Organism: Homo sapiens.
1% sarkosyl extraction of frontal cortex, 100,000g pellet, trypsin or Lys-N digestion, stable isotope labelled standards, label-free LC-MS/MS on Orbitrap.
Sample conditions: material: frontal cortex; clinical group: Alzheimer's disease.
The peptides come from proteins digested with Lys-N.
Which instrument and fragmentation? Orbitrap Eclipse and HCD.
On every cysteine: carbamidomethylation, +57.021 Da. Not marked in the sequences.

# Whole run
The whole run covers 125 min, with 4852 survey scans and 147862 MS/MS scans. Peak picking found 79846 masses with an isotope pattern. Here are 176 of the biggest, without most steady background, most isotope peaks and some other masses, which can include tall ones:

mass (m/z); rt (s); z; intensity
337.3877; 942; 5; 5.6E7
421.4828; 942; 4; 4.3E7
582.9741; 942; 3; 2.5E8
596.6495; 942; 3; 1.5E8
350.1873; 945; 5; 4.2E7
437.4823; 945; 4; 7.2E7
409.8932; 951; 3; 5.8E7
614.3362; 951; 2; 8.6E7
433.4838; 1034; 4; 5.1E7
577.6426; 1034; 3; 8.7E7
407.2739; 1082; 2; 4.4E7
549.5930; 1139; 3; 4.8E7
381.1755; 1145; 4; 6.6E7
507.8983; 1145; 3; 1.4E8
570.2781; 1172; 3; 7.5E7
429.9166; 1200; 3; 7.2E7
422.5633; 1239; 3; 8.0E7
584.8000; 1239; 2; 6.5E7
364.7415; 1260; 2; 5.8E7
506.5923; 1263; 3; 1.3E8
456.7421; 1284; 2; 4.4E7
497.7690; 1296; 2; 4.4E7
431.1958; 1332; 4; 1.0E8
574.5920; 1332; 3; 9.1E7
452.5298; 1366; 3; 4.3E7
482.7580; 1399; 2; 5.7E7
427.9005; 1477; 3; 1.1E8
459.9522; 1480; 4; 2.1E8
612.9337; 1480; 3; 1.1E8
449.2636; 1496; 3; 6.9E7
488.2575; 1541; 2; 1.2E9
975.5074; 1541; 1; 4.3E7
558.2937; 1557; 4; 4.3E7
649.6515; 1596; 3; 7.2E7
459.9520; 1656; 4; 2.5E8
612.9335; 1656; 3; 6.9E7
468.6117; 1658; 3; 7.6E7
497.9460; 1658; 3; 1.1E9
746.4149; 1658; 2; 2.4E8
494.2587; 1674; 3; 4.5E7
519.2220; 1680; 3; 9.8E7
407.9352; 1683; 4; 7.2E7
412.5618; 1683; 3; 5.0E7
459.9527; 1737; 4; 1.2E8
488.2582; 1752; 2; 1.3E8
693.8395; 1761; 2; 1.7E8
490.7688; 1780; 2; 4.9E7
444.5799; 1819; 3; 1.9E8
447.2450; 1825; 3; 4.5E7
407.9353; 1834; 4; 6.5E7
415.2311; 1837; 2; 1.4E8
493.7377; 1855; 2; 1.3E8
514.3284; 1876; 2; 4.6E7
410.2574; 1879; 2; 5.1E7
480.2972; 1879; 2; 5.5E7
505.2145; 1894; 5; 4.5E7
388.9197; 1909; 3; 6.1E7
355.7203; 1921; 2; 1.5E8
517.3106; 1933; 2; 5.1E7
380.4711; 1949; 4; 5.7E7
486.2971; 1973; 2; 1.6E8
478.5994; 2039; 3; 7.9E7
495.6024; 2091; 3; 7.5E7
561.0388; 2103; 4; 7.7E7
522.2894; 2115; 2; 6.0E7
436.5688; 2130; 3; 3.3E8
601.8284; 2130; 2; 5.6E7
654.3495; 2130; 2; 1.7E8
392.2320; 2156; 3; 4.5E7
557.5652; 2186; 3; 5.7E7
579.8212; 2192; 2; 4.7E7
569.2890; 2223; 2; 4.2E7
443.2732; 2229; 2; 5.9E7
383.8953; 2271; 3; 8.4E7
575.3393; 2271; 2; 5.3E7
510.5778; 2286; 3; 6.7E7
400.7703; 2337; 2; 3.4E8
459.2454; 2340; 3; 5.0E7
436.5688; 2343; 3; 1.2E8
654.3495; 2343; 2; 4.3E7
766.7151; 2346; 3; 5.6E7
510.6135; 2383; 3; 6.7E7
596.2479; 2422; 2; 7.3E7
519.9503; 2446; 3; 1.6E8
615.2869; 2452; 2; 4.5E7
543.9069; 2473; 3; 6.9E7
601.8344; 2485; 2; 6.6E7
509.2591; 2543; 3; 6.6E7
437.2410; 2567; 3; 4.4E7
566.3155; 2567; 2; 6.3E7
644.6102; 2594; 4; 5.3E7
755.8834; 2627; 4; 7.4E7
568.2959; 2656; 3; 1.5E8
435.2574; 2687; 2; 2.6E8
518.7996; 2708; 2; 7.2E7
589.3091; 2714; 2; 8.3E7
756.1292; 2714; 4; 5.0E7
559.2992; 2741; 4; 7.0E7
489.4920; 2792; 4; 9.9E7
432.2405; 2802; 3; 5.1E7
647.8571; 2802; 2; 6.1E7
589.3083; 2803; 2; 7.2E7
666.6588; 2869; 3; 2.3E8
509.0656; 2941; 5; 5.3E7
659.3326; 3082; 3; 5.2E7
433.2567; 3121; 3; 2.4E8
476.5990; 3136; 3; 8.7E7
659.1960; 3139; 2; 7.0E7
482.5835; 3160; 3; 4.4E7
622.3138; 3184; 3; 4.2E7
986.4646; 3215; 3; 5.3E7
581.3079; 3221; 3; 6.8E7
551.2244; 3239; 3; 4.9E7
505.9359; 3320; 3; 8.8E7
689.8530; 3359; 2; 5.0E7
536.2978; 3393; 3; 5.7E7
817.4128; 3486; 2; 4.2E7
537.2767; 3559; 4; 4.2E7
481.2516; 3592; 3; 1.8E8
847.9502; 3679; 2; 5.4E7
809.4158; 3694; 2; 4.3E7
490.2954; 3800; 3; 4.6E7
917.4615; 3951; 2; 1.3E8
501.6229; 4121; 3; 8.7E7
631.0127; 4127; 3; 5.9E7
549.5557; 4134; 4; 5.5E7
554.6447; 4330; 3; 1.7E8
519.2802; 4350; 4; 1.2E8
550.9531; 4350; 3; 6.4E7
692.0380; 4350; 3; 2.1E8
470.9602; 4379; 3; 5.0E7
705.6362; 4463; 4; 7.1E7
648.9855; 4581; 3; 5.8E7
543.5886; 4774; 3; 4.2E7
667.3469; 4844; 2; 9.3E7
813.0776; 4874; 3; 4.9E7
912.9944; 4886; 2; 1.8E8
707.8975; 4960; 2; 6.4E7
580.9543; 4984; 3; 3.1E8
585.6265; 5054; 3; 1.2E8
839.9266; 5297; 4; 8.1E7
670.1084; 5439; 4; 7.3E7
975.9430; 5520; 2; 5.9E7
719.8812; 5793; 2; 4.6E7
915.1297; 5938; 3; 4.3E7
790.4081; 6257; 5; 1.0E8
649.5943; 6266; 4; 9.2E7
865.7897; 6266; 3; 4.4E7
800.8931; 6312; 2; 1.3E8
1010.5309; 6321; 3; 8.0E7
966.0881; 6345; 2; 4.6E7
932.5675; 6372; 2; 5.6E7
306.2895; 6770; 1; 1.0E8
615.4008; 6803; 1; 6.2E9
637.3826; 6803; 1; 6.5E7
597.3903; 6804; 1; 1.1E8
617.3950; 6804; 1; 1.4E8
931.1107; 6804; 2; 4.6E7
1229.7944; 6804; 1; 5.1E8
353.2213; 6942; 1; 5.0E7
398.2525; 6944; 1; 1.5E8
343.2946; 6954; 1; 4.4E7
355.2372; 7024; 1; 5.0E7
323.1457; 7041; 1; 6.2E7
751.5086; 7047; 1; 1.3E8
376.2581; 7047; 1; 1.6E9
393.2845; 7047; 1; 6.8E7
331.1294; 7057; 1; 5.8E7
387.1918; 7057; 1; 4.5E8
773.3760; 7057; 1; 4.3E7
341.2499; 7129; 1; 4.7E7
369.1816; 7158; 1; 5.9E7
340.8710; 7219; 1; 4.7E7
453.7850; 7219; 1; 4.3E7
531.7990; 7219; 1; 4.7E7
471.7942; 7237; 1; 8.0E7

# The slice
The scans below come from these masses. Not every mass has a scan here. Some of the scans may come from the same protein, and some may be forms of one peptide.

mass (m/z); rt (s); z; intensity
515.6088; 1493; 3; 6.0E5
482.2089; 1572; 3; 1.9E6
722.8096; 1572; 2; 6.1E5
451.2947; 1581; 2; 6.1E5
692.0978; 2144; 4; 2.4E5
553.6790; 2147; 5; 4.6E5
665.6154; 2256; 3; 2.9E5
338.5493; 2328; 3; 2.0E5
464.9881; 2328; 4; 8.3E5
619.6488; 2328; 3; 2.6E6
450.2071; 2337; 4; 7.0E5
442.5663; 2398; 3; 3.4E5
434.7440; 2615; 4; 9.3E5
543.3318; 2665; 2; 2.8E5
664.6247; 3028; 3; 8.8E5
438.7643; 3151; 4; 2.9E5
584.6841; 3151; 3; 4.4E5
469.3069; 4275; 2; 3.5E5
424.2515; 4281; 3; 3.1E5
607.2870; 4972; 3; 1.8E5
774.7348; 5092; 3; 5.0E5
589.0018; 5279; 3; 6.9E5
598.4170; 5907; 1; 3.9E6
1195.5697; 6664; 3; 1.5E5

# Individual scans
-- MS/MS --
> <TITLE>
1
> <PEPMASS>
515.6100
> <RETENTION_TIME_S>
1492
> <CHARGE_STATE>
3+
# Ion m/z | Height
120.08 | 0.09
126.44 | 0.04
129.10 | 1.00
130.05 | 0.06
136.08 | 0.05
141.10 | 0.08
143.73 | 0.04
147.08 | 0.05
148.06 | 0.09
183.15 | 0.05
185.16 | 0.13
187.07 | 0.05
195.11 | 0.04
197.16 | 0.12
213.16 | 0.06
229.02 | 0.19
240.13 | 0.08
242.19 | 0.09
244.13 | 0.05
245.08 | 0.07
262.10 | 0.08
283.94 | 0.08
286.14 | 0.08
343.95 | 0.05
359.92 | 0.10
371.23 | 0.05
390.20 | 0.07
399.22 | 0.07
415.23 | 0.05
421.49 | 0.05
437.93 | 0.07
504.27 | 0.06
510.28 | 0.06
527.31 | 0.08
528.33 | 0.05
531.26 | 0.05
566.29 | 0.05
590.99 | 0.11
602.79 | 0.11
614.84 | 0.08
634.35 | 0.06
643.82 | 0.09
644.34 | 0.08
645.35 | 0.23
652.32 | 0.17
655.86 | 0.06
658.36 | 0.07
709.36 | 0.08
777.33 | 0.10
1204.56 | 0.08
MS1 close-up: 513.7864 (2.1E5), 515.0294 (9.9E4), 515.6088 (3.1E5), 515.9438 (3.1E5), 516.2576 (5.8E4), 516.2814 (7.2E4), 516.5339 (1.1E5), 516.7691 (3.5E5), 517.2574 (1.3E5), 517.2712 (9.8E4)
Peptide: KLVGEIKEEEKNE
Probability correct: 0.99
Source protein: Protein SGT1 homolog (SUGT1, Q9Y2Z0)
Peak assignments: 148.06 (y1) | 262.10 (y2) | 390.20 (y3) | 777.33 (y6) | 1204.56 (y10) | 602.79 (y10^2+) | 652.32 (y11^2+) | 242.19 (b2) | 527.31 (b5) | 130.05 (y1-H2O) | 245.08 (y2-NH3) | 643.82 (y11-NH3^2+) | 510.28 (b5-NH3) | 286.14 (VGE internal) | 371.23 (EIK internal) | 399.22 (LVGE internal)

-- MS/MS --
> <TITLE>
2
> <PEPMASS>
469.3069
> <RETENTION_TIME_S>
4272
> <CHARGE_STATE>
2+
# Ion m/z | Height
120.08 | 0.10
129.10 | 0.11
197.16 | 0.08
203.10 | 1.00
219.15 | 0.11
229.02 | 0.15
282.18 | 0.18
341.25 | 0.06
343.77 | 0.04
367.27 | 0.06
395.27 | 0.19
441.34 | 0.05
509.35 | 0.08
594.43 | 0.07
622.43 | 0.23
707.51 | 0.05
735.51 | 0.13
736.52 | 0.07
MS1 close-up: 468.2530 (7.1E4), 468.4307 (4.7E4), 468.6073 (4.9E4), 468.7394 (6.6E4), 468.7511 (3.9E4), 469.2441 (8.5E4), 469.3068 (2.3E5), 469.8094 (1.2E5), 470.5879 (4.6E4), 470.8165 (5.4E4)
Peptide: KVLPALLPS
Probability correct: 0.99
Source protein: Fumarylacetoacetase (FAH, P16930)
Peak assignments: 203.10 (y2) | 341.25 (b3) | 509.35 (b5) | 622.43 (b6) | 735.51 (b7) | 594.43 (a6) | 707.51 (a7) | 282.18 (LPA internal) | 395.27 (LPAL internal)

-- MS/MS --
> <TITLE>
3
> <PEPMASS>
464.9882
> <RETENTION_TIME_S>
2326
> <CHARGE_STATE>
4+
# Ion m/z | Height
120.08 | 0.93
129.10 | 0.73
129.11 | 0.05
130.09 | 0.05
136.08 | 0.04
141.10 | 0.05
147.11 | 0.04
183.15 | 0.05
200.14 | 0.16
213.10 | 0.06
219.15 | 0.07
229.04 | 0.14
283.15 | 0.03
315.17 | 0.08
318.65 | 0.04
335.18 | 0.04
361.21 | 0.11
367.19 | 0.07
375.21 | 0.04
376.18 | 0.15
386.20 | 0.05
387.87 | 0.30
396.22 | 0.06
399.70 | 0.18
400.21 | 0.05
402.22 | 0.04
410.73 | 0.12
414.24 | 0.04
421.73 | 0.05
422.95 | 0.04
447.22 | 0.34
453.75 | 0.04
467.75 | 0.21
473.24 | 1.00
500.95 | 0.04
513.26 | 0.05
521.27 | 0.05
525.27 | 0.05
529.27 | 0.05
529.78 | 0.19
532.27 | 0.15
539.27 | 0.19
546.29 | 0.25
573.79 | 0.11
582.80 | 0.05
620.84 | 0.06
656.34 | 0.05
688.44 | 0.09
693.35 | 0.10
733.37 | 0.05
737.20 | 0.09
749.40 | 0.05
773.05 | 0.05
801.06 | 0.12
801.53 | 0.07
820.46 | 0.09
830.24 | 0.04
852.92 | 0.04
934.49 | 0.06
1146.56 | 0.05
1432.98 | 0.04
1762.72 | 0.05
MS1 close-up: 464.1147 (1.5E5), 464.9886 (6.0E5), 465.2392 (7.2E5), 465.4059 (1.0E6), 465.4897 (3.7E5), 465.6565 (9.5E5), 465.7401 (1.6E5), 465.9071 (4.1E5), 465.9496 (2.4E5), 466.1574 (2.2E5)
Peptide: KCLHPLANETFVAKDN
Probability correct: 0.99
Source protein: Isoform 1 of Four and a half LIM domains protein 1 (FHL1, Q13642-1) (or a close relative)
Peak assignments: 376.18 (y3) | 447.22 (y4) | 546.29 (y5) | 693.35 (y6) | 402.22 (b3) | 539.27 (b4) | 749.40 (b6) | 375.21 (b6^2+) | 820.46 (b7) | 410.73 (b7^2+) | 934.49 (b8) | 467.75 (b8^2+) | 532.27 (b9^2+) | 582.80 (b10^2+) | 656.34 (b11^2+) | 529.27 (y5-NH3) | 521.27 (b4-H2O) | 1146.56 (b10-H2O) | 573.79 (b10-H2O^2+) | 315.17 (AKD internal) | 396.22 (PLAN internal) | 414.24 (VAKD internal) | 525.27 (PLANE internal) | 120.08 (imm. F)

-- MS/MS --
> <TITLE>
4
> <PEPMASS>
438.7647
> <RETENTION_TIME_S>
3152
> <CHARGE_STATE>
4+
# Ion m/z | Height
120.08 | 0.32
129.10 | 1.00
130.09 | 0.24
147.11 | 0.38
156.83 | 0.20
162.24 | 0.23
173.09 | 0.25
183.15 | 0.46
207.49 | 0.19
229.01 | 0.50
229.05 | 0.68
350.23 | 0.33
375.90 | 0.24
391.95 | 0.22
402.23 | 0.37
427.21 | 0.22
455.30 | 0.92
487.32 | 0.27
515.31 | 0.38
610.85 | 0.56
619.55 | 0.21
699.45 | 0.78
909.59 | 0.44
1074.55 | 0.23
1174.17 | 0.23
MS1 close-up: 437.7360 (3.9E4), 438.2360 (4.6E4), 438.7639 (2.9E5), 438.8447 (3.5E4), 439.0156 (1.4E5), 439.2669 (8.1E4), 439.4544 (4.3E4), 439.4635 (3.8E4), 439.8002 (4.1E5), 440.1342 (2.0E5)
Peptide: KVSSLQAEPLPRLSVK
Probability correct: 0.90
Source protein: Rab3 GTPase-activating protein non-catalytic subunit (RAB3GAP2, Q9H2M9)
Peak assignments: 147.11 (y1) | 699.45 (y6) | 350.23 (y6^2+) | 909.59 (y8) | 455.30 (y8^2+) | 402.23 (b4) | 129.10 (y1-H2O) | 130.09 (y1-NH3) | 610.85 (y11-NH3^2+)

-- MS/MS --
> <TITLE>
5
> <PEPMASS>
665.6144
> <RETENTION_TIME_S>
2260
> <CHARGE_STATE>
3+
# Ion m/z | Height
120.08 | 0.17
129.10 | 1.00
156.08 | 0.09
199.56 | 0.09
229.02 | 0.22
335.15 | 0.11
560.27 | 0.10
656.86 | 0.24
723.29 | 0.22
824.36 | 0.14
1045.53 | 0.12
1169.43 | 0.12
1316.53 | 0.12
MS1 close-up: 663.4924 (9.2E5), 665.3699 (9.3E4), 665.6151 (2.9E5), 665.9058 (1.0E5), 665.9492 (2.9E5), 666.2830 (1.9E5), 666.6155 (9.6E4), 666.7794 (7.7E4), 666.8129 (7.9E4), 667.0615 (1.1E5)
Peptide: KCFDKFCANTCVECR
Probability correct: 0.90
Source protein: Isoform 1 of Four and a half LIM domains protein 1 (FHL1, Q13642-1) (or a close relative)
Peak assignments: 335.15 (y2) | 723.29 (y5) | 1169.43 (y9) | 1316.53 (y10) | 120.08 (imm. F)

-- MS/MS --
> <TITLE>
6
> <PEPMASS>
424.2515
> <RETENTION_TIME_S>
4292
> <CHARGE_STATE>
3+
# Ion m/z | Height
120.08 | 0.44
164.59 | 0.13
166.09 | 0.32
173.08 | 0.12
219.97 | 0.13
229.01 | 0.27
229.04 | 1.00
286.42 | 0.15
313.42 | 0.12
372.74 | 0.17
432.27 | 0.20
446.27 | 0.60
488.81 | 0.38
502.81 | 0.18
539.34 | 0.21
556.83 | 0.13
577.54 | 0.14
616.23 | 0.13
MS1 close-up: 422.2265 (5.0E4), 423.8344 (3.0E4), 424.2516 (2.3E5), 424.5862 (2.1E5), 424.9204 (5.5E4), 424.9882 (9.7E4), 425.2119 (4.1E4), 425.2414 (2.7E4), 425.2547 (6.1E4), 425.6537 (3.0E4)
Peptide: KRRGFVFITF
Probability correct: 0.90
Source protein: Heterogeneous nuclear ribonucleoprotein A/B (HNRNPAB, Q99729)
Peak assignments: 166.09 (y1) | 372.74 (b6^2+) | 446.27 (b7^2+) | 502.81 (b8^2+) | 120.08 (imm. F)

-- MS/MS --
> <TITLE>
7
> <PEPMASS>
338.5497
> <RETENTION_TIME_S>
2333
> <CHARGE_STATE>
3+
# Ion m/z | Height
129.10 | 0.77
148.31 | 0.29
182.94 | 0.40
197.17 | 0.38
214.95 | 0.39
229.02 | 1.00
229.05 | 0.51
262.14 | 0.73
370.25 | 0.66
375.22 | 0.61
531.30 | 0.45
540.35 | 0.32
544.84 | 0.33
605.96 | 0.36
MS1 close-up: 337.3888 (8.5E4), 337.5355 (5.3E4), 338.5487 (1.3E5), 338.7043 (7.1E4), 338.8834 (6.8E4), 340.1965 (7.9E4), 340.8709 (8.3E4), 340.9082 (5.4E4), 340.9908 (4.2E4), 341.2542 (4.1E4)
Peptide: KQILGVIDK
Probability correct: 0.99
Source protein: Caprin-1 (CAPRIN1, Q14444)
Peak assignments: 262.14 (y2) | 375.22 (y3) | 531.30 (y5) | 370.25 (b3) | 540.35 (b5) | 129.10 (y1-H2O)

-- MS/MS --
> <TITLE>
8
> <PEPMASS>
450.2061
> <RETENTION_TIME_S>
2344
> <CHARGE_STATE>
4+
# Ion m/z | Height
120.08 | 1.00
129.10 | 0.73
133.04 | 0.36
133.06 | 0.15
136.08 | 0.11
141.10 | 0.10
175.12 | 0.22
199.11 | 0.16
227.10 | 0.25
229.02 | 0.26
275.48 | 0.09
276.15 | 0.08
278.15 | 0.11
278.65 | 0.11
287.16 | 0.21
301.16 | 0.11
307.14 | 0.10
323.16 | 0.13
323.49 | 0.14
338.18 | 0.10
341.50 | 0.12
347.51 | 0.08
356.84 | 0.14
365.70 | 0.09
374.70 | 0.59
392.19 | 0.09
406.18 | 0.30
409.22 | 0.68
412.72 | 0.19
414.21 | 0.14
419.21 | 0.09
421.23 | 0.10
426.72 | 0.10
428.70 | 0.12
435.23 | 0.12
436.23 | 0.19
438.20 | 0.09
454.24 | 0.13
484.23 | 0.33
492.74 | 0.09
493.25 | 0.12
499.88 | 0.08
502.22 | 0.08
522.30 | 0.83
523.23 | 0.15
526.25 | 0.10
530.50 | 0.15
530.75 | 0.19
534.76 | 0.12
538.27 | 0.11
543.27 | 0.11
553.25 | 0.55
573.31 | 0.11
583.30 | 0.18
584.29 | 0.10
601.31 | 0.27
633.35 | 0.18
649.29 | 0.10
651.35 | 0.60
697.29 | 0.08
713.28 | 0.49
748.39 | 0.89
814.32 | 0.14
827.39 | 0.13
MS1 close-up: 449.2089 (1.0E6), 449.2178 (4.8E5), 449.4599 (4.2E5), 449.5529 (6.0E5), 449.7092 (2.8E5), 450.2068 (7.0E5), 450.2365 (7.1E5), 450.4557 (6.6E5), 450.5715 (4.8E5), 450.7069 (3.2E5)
Peptide: KNRFWHDTCFRCA
Probability correct: 0.90
Source protein: Isoform 1 of Four and a half LIM domains protein 1 (FHL1, Q13642-1) (or a close relative)
Peak assignments: 406.18 (y3) | 553.25 (y4) | 713.28 (y5) | 814.32 (y6) | 435.23 (b6^2+) | 492.74 (b7^2+) | 543.27 (b8^2+) | 426.72 (b6-NH3^2+) | 484.23 (b7-NH3^2+) | 534.76 (b8-NH3^2+) | 120.08 (imm. F) | 133.04 (imm. C(cam))
Apparently also in the isolation window: KSHTFPELAYR (3+, m/z 450.24): 175.12 (y1) | 409.22 (y3) | 454.24 (b4) | 522.30 (y4) | 601.31 (b5) | 651.35 (y5) | 748.39 (y6) | 827.39 (b7)

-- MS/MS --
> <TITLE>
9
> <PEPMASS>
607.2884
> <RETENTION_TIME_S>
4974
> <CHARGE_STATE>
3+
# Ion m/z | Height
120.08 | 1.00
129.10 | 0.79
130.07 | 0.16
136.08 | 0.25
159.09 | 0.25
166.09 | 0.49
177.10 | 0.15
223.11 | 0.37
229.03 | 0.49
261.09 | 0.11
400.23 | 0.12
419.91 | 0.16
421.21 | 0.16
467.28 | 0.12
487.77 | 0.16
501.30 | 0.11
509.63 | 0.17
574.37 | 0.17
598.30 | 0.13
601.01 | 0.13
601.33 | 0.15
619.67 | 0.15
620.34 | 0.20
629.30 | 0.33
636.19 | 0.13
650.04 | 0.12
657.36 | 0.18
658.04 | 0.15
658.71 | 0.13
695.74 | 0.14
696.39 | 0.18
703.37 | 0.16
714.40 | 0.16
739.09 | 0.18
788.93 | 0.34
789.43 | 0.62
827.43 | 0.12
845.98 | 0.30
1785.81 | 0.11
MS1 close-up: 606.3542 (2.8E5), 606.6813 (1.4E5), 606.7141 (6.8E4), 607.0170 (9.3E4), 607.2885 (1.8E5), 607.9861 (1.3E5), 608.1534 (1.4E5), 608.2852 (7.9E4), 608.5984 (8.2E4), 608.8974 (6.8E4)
Peptide: unassigned

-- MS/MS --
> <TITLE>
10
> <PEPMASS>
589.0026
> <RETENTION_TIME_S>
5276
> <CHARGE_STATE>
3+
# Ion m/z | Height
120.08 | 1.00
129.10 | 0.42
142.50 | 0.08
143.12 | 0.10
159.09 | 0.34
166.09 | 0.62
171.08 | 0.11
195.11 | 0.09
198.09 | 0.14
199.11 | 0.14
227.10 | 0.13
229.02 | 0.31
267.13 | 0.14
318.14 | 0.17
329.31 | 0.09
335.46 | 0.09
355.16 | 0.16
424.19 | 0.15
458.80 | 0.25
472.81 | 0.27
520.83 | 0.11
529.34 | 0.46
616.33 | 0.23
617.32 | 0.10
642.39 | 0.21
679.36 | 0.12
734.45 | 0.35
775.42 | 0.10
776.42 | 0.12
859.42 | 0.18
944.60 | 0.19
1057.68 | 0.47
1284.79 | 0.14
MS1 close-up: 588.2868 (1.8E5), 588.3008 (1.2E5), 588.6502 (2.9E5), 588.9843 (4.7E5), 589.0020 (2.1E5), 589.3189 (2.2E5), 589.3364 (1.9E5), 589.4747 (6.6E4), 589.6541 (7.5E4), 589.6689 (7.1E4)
Peptide: KLELLHPIIPEQSTF
Probability correct: 0.90
Source protein: Protein SGT1 homolog (SUGT1, Q9Y2Z0)
Peak assignments: 166.09 (y1) | 267.13 (y2) | 734.45 (b6) | 944.60 (b8) | 472.81 (b8^2+) | 1057.68 (b9) | 529.34 (b9^2+) | 642.39 (b11^2+) | 520.83 (b9-NH3^2+) | 199.11 (PE-CO internal) | 227.10 (PE internal) | 355.16 (PEQ internal) | 120.08 (imm. F)

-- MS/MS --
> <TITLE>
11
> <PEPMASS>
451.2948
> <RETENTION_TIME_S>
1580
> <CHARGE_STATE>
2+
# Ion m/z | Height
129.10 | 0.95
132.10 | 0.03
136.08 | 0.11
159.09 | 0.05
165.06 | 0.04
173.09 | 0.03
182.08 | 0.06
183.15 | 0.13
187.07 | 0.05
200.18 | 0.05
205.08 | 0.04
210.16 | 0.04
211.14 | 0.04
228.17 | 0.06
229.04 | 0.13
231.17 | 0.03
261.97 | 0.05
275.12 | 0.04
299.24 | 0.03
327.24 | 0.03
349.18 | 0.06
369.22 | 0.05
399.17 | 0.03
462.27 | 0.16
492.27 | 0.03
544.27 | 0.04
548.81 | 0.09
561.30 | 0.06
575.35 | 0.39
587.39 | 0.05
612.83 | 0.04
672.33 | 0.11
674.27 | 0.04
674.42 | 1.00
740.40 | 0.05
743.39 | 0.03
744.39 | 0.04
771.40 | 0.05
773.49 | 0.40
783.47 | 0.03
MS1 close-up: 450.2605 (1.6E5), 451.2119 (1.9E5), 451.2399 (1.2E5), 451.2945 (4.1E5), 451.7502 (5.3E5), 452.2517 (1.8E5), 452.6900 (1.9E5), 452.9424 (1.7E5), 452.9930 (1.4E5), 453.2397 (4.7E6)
Peptide: KVVLISRS
Probability correct: 0.99
Source protein: Very-long-chain 3-oxoacyl-CoA reductase (HSD17B12, Q53GQ0)
Peak assignments: 349.18 (y3) | 462.27 (y4) | 575.35 (y5) | 674.42 (y6) | 773.49 (y7) | 228.17 (b2) | 327.24 (b3) | 210.16 (b2-H2O) | 211.14 (b2-NH3) | 200.18 (a2) | 299.24 (a3)

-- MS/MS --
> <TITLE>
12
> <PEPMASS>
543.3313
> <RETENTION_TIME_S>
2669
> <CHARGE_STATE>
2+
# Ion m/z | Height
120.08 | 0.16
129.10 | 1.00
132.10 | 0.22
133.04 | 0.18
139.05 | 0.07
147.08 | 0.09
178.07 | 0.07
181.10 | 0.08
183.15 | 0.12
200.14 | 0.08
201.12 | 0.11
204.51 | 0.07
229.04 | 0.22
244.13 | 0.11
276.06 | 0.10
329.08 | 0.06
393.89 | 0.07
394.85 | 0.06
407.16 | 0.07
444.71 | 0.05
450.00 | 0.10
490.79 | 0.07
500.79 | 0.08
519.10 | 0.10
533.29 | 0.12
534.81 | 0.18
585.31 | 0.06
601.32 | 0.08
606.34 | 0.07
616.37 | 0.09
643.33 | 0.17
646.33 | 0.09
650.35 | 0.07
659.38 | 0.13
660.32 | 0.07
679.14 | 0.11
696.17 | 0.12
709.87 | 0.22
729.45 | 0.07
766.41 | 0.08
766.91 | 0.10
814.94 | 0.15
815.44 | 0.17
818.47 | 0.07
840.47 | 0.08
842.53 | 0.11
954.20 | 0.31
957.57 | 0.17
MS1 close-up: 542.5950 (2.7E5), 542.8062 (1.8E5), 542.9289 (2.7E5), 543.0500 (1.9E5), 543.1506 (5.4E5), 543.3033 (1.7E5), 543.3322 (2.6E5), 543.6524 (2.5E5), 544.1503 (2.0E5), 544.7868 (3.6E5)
Peptide: KDLLDQLKL
Probability correct: 0.60
Competing matches: KDLLLEQVK - 0.20; KDLLDLIKQ - 0.05
Peak assignments (first sequence): 132.10 (y1) | 616.37 (y5) | 729.45 (y6) | 842.53 (y7) | 957.57 (y8) | 244.13 (b2) | 534.81 (prec-NH3^2+)

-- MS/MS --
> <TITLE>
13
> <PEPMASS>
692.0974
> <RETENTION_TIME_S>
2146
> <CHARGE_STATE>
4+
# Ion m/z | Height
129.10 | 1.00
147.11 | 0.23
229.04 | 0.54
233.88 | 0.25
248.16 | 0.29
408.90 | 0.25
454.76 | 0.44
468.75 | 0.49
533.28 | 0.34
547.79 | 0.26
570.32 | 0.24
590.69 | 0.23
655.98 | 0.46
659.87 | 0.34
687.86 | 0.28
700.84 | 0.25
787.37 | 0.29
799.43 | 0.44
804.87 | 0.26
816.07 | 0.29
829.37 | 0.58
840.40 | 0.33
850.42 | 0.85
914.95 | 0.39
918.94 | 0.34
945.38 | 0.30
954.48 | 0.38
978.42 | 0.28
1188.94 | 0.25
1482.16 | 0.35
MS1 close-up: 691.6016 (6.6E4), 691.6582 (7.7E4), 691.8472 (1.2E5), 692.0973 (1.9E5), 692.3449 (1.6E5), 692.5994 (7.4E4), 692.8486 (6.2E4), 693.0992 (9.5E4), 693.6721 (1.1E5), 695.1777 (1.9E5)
Peptide: KRSAGDALHEGGGGAEDALGPRDVEATK with an M+1 precursor
Probability correct: 0.90
Source protein: Formin-2 (FMN2, Q9NZ56)
Peak assignments: 147.11 (y1) | 248.16 (y2) | 850.42 (y18^2+) | 914.95 (y19^2+) | 655.98 (y20^3+) | 799.43 (b8) | 468.75 (b9^2+) | 533.28 (b10^2+) | 804.87 (b17^2+) | 840.40 (b18^2+) | 816.07 (b25^3+) | 129.10 (y1-H2O)

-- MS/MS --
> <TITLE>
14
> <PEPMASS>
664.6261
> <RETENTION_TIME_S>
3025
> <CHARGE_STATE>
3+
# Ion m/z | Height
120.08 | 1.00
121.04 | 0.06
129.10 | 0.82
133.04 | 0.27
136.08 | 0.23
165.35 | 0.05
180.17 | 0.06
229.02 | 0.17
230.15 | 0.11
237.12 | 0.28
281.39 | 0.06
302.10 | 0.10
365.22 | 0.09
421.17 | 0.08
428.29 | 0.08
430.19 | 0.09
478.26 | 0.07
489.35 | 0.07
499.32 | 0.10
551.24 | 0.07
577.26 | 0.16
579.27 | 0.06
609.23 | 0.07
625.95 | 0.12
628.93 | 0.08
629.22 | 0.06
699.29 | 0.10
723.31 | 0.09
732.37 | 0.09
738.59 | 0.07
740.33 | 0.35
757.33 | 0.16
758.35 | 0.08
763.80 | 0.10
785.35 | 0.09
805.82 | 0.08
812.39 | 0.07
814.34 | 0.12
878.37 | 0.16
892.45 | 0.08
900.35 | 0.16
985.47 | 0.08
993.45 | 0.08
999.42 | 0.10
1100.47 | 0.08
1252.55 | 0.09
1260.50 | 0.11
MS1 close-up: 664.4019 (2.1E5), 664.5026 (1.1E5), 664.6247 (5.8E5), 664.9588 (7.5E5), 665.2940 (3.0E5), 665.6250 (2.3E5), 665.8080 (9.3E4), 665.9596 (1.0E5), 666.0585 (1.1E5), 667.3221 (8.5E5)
Peptide: KGEDFYCVTCHETKFA
Probability correct: 0.99
Source protein: Isoform 1 of Four and a half LIM domains protein 1 (FHL1, Q13642-1) (or a close relative)
Peak assignments: 237.12 (y2) | 365.22 (y3) | 732.37 (y6) | 993.45 (y8) | 1252.55 (y10) | 430.19 (b4) | 577.26 (b5) | 740.33 (b6) | 900.35 (b7) | 999.42 (b8) | 1100.47 (b9) | 1260.50 (b10) | 699.29 (b11^2+) | 763.80 (b12^2+) | 814.34 (b13^2+) | 878.37 (b14^2+) | 723.31 (b6-NH3) | 805.82 (b13-NH3^2+) | 230.15 (TK internal) | 302.10 (GED internal) | 120.08 (imm. F) | 133.04 (imm. C(cam)) | 136.08 (imm. Y)

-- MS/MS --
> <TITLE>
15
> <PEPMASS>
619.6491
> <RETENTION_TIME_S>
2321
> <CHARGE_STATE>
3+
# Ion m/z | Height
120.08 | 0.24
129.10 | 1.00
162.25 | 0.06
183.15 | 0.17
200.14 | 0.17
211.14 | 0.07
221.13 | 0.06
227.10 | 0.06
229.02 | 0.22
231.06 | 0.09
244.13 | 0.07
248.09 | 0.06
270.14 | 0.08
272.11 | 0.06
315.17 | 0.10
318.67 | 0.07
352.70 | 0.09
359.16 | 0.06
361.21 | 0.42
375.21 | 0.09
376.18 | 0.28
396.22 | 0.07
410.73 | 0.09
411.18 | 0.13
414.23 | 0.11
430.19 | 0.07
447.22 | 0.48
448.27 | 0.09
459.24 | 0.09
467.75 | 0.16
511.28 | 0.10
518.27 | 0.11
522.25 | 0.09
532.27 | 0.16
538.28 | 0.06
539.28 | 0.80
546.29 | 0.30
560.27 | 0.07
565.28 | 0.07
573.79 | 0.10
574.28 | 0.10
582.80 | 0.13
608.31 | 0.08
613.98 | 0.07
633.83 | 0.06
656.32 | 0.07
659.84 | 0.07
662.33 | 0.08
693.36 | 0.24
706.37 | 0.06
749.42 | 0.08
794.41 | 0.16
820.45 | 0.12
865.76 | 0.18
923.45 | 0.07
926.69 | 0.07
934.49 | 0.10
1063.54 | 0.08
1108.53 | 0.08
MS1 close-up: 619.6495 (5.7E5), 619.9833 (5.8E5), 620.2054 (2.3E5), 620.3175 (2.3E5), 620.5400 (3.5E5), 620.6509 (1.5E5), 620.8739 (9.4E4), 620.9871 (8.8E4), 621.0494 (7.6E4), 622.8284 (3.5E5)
The same neutral mass as scan 3, in a different charge state and at about the same time. Recurring here: scan 3's b8, b8^2+, b9^2+, b10^2+, y3, y4, y5 and y6.
Peptide: KCLHPLANETFVAKDN
Probability correct: 0.99
Source protein: Isoform 1 of Four and a half LIM domains protein 1 (FHL1, Q13642-1) (or a close relative)
Peak assignments: 248.09 (y2) | 376.18 (y3) | 447.22 (y4) | 546.29 (y5) | 693.36 (y6) | 794.41 (y7) | 923.45 (y8) | 1108.53 (y10) | 659.84 (y12^2+) | 539.28 (b4) | 270.14 (b4^2+) | 318.67 (b5^2+) | 749.42 (b6) | 375.21 (b6^2+) | 820.45 (b7) | 410.73 (b7^2+) | 934.49 (b8) | 467.75 (b8^2+) | 1063.54 (b9) | 532.27 (b9^2+) | 582.80 (b10^2+) | 656.32 (b11^2+) | 231.06 (y2-NH3) | 359.16 (y3-NH3) | 430.19 (y4-NH3) | 272.11 (b2-NH3) | 522.25 (b4-NH3) | 459.24 (b8-NH3^2+) | 573.79 (b10-H2O^2+) | 574.28 (b10-NH3^2+) | 613.98 (prec-NH3^3+) | 183.15 (PL-CO internal) | 200.14 (AK internal) | 211.14 (PL internal) | 244.13 (KD internal) | 315.17 (AKD internal) | 396.22 (PLAN internal) | 411.18 (CLH internal) | 414.23 (VAKD internal) | 120.08 (imm. F)

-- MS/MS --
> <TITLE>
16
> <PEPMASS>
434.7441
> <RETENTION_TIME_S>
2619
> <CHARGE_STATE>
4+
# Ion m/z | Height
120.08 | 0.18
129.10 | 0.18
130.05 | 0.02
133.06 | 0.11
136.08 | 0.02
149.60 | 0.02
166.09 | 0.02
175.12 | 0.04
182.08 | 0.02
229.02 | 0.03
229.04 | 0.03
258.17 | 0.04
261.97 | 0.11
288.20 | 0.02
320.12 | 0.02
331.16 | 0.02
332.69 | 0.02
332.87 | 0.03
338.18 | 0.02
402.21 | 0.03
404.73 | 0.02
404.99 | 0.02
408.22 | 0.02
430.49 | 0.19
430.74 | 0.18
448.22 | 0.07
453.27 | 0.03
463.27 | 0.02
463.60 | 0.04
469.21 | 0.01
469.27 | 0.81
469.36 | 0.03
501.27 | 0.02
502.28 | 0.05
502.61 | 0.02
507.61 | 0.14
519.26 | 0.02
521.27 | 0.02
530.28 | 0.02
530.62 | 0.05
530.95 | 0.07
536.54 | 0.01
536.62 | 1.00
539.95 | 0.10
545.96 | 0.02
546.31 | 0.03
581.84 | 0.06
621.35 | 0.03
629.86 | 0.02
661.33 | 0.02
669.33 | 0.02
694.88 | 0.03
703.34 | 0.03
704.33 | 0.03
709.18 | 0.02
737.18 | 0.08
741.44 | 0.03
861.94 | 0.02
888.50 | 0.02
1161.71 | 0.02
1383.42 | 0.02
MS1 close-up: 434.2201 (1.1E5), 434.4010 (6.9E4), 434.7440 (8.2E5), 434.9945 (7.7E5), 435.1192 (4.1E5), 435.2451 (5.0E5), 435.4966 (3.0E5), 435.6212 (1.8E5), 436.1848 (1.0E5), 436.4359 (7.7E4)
Peptide: KSDSRASVFSNLRIR
Probability correct: 0.99
Source protein: Formin-2 (FMN2, Q9NZ56)
Peak assignments: 175.12 (y1) | 288.20 (y2) | 453.27 (y7^2+) | 546.31 (y9^2+) | 581.84 (y10^2+) | 469.27 (y12^3+) | 507.61 (y13^3+) | 536.62 (y14^3+) | 331.16 (b3) | 166.09 (b3^2+) | 741.44 (y6-NH3) | 888.50 (y7-NH3) | 694.88 (y12-NH3^2+) | 430.49 (prec-NH3^4+) | 448.22 (VFSN internal) | 120.08 (imm. F) | 430.74 (prec-NH3^4+ isotope)

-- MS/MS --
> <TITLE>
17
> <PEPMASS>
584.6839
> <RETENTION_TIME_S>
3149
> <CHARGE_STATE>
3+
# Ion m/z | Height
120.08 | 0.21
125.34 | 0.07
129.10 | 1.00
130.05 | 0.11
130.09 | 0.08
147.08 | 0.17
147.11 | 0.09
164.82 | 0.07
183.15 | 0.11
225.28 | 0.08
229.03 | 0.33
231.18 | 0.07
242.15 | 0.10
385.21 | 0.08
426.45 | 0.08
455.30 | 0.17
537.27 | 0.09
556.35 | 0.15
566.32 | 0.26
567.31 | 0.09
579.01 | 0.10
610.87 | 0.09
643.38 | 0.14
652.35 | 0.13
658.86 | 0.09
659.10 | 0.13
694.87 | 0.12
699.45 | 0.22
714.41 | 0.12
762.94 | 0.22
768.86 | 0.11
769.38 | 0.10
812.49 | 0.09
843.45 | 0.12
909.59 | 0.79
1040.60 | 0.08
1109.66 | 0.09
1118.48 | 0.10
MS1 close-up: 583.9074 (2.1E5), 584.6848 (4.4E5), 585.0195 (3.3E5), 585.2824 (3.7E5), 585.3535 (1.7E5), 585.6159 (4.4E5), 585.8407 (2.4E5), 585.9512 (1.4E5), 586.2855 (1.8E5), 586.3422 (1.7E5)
The same neutral mass as scan 4, in a different charge state and at about the same time. Shared peaks include scan 4's y1, y6, y8 and y8^2+.
Peptide: KVSSLQAEPLPRLSVK
Probability correct: 0.90
Source protein: Rab3 GTPase-activating protein non-catalytic subunit (RAB3GAP2, Q9H2M9)
Peak assignments: 147.11 (y1) | 699.45 (y6) | 909.59 (y8) | 455.30 (y8^2+) | 1109.66 (y10) | 762.94 (y14^2+) | 643.38 (b6) | 714.41 (b7) | 843.45 (b8) | 129.10 (y1-H2O) | 130.09 (y1-NH3) | 385.21 (b4-NH3) | 567.31 (b11-NH3^2+) | 579.01 (prec-NH3^3+)

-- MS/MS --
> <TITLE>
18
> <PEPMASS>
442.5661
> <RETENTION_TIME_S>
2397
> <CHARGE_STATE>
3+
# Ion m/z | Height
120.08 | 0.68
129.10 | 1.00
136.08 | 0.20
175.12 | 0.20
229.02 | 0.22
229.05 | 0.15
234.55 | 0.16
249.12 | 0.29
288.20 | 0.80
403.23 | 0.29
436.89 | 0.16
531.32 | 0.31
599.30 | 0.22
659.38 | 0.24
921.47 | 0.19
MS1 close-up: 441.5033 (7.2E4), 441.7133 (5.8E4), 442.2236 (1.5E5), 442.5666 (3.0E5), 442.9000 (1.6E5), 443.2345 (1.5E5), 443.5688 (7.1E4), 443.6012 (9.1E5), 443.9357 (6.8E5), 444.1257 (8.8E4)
Peptide: KFEDFQKDLR
Probability correct: 0.99
Source protein: Formin-2 (FMN2, Q9NZ56)
Peak assignments: 175.12 (y1) | 288.20 (y2) | 403.23 (y3) | 531.32 (y4) | 659.38 (y5) | 921.47 (y7) | 599.30 (y9^2+) | 436.89 (prec-NH3^3+) | 120.08 (imm. F)

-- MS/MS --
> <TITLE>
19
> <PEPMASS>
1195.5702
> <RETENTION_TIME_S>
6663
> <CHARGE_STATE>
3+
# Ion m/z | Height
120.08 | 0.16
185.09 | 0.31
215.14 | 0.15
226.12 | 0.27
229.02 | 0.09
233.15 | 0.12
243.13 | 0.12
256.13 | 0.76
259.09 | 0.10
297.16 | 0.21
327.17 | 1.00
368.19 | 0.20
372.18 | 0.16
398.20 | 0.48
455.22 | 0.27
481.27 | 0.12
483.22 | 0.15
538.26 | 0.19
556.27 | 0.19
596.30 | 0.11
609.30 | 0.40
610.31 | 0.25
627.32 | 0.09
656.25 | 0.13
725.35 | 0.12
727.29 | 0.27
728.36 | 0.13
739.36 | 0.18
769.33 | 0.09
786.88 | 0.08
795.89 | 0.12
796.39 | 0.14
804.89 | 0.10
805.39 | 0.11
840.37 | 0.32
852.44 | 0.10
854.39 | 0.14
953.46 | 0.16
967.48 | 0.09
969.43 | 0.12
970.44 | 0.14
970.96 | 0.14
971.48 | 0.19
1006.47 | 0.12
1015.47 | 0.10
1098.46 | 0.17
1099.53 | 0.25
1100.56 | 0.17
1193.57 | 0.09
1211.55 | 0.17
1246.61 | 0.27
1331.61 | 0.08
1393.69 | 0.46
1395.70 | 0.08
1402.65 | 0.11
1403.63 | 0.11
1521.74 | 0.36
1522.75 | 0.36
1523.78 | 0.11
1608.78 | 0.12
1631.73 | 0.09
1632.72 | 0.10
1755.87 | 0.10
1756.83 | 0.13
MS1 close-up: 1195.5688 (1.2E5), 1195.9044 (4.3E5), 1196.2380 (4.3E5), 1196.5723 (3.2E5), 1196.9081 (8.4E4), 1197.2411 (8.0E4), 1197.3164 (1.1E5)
Peptide: [Acetyl]-AAAAAGTATSQRFFQSFSDALIDEDPQAALEELT
Probability correct: 0.90
Source protein: Protein SGT1 homolog (SUGT1, Q9Y2Z0)
Peak assignments: 233.15 (y2) | 185.09 (b2) | 256.13 (b3) | 327.17 (b4) | 398.20 (b5) | 455.22 (b6) | 556.27 (b7) | 627.32 (b8) | 728.36 (b9) | 1099.53 (b12) | 1246.61 (b13) | 1393.69 (b14) | 1521.74 (b15) | 1608.78 (b16) | 804.89 (b16^2+) | 1755.87 (b17) | 215.14 (y2-H2O) | 538.26 (b7-H2O) | 609.30 (b8-H2O) | 795.89 (b16-H2O^2+) | 796.39 (b16-NH3^2+) | 970.44 (b19-H2O^2+) | 1006.47 (b20-NH3^2+) | 226.12 (PQ internal) | 243.13 (LE internal) | 259.09 (EE internal) | 297.16 (PQA internal) | 368.19 (PQAA internal) | 372.18 (LEE internal) | 481.27 (PQAAL internal) | 120.08 (imm. F) | 805.39 (b16^2+ isotope) | 1522.75 (b15 isotope)

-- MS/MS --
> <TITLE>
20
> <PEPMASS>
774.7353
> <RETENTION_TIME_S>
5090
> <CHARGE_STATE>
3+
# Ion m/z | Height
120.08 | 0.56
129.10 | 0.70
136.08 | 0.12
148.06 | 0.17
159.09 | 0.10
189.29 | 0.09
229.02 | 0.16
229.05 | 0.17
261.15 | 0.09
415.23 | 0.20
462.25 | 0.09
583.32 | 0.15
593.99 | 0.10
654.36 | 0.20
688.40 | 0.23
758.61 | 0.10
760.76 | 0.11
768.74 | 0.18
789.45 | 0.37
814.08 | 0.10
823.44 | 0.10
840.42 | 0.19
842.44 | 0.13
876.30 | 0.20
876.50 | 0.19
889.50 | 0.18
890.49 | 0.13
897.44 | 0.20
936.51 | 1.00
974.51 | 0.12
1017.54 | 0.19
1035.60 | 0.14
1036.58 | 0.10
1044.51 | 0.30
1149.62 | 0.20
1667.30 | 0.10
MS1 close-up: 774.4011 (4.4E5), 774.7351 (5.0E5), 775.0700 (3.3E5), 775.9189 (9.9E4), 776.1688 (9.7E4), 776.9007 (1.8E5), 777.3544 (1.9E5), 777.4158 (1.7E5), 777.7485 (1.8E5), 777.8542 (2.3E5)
Peptide: KASGAPAAADGFQNVFTGRTLLE with an M+1 precursor
Probability correct: 0.99
Source protein: Formin-2 (FMN2, Q9NZ56)
Peak assignments: 148.06 (y1) | 261.15 (y2) | 688.40 (y6) | 789.45 (y7) | 936.51 (y8) | 1149.62 (y10) | 415.23 (b5) | 583.32 (b7) | 654.36 (b8) | 840.42 (b10) | 897.44 (b11) | 1044.51 (b12) | 462.25 (FTGR internal) | 120.08 (imm. F)

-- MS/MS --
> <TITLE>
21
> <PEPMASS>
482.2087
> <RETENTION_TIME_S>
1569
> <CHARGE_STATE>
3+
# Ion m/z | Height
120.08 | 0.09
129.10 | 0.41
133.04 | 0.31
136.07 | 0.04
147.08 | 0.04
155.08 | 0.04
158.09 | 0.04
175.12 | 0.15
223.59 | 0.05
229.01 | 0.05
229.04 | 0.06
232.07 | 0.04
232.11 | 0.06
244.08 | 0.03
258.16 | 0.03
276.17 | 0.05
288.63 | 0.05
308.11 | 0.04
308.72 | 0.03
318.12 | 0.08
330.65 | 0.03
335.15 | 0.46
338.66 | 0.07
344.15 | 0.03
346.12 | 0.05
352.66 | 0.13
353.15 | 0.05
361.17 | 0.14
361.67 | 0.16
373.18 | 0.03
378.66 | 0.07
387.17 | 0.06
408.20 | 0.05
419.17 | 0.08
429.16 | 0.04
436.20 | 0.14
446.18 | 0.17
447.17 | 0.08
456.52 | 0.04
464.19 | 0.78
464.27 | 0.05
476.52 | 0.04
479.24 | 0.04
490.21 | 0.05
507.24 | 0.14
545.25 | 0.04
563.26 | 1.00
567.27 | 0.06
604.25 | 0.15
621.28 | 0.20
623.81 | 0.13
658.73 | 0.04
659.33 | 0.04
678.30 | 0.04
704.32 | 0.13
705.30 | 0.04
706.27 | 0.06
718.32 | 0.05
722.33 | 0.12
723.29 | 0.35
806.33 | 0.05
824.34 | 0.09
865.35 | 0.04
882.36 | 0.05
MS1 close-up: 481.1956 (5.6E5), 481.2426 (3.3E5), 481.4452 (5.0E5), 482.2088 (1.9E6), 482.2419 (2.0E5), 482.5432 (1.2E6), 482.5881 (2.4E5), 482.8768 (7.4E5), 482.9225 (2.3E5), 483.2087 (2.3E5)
Peptide: KFCANTCVECR
Probability correct: 0.99
Source protein: Isoform 1 of Four and a half LIM domains protein 1 (FHL1, Q13642-1) (or a close relative)
Peak assignments: 175.12 (y1) | 335.15 (y2) | 464.19 (y3) | 563.26 (y4) | 723.29 (y5) | 824.34 (y6) | 276.17 (b2) | 436.20 (b3) | 507.24 (b4) | 621.28 (b5) | 722.33 (b6) | 361.67 (b6^2+) | 882.36 (b7) | 158.09 (y1-NH3) | 318.12 (y2-NH3) | 446.18 (y3-H2O) | 447.17 (y3-NH3) | 223.59 (y3-H2O^2+) | 545.25 (y4-H2O) | 706.27 (y5-NH3) | 806.33 (y6-H2O) | 258.16 (b2-H2O) | 419.17 (b3-NH3) | 490.21 (b4-NH3) | 604.25 (b5-NH3) | 704.32 (b6-H2O) | 705.30 (b6-NH3) | 352.66 (b6-H2O^2+) | 353.15 (b6-NH3^2+) | 865.35 (b7-NH3) | 479.24 (a4) | 232.07 (CA internal) | 308.11 (FC internal) | 346.12 (CAN internal) | 120.08 (imm. F) | 133.04 (imm. C(cam))

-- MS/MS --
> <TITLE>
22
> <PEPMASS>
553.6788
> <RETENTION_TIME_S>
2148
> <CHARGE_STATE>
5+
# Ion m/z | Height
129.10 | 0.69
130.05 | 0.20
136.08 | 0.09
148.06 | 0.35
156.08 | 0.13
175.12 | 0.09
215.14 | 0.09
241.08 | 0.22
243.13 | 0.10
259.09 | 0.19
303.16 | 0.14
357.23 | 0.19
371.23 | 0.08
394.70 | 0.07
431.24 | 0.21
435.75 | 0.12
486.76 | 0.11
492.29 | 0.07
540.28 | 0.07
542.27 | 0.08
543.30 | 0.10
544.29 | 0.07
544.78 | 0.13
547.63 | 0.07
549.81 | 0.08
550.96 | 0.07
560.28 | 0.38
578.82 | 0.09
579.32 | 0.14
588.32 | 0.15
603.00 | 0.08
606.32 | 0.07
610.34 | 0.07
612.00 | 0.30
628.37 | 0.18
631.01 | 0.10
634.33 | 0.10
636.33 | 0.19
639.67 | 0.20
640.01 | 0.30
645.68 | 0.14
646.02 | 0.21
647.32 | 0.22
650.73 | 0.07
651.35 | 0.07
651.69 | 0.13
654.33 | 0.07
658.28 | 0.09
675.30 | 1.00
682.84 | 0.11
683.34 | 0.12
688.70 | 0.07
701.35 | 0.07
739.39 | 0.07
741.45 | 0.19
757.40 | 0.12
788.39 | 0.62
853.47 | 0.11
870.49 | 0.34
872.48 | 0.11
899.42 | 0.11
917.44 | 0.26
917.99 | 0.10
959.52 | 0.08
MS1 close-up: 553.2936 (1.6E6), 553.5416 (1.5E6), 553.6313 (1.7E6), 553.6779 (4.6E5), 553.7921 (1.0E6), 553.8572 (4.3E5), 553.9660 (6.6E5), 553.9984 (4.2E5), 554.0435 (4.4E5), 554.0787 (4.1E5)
Peptide: KRSAGDALHEGGGGAEDALGPRDVEATK
Probability correct: 0.60
Source protein: Formin-2 (FMN2, Q9NZ56), if the peptide is right
Peak assignments: 486.76 (y9^2+) | 543.30 (y10^2+) | 578.82 (y11^2+) | 636.33 (y12^2+) | 647.32 (b14^2+) | 682.84 (b15^2+) | 129.10 (y1-H2O) | 683.34 (b15^2+ isotope)
Apparently also in the isolation window: KKLEELELDEQQR (3+, m/z 553.30): 175.12 (y1) | 431.24 (y3) | 560.28 (y4) | 628.37 (b5) | 675.30 (y5) | 741.45 (b6) | 788.39 (y6) | 870.49 (b7) | 917.44 (y7)

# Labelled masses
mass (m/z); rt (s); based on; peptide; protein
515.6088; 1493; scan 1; KLVGEIKEEEKNE; SUGT1
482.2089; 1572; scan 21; KFCANTCVECR; FHL1 (or a close relative)
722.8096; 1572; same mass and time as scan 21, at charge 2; KFCANTCVECR; FHL1 (or a close relative)
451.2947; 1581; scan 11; KVVLISRS; HSD17B12
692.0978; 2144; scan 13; KRSAGDALHEGGGGAEDALGPRDVEATK with an M+1 precursor; FMN2
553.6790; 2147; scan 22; KRSAGDALHEGGGGAEDALGPRDVEATK (uncertain); FMN2, if the peptide is right
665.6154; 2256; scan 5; KCFDKFCANTCVECR; FHL1 (or a close relative)
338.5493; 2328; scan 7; KQILGVIDK; CAPRIN1
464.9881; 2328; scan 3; KCLHPLANETFVAKDN; FHL1 (or a close relative)
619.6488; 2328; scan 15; KCLHPLANETFVAKDN; FHL1 (or a close relative)
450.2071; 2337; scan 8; KNRFWHDTCFRCA; FHL1 (or a close relative)
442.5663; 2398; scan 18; KFEDFQKDLR; FMN2
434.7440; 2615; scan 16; KSDSRASVFSNLRIR; FMN2
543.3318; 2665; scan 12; KDLLDQLKL (uncertain); -
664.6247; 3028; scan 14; KGEDFYCVTCHETKFA; FHL1 (or a close relative)
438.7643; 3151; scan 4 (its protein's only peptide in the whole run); KVSSLQAEPLPRLSVK; RAB3GAP2 (rests on one peptide)
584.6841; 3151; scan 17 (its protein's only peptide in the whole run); KVSSLQAEPLPRLSVK; RAB3GAP2 (rests on one peptide)
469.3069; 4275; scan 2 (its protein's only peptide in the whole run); KVLPALLPS; FAH (rests on one peptide)
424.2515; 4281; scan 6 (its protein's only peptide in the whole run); KRRGFVFITF; HNRNPAB (rests on one peptide)
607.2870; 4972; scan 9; no label; -
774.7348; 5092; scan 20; KASGAPAAADGFQNVFTGRTLLE with an M+1 precursor; FMN2
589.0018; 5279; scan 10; KLELLHPIIPEQSTF; SUGT1
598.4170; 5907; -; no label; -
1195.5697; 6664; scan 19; [Acetyl]-AAAAAGTATSQRFFQSFSDALIDEDPQAALEELT; SUGT1

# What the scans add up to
- Scans 1, 10 and 19: 3 peptides of Protein SGT1 homolog (SUGT1, Q9Y2Z0). These scans cover residues 2-35, 221-235 and 289-301 of its 365 residues.
- Scans 3, 5, 8, 14, 15 and 21: 5 peptides of Isoform 1 of Four and a half LIM domains protein 1 (FHL1, Q13642-1). These scans cover residues 30-44, 57-85 and 144-159 of its 280 residues. Each could also come from a close relative.
- Scans 13, 16, 18 and 20: 4 peptides of Formin-2 (FMN2, Q9NZ56). These scans cover residues 9-36, 67-81, 522-544 and 1572-1581 of its 1722 residues. Scan 22 may belong here too.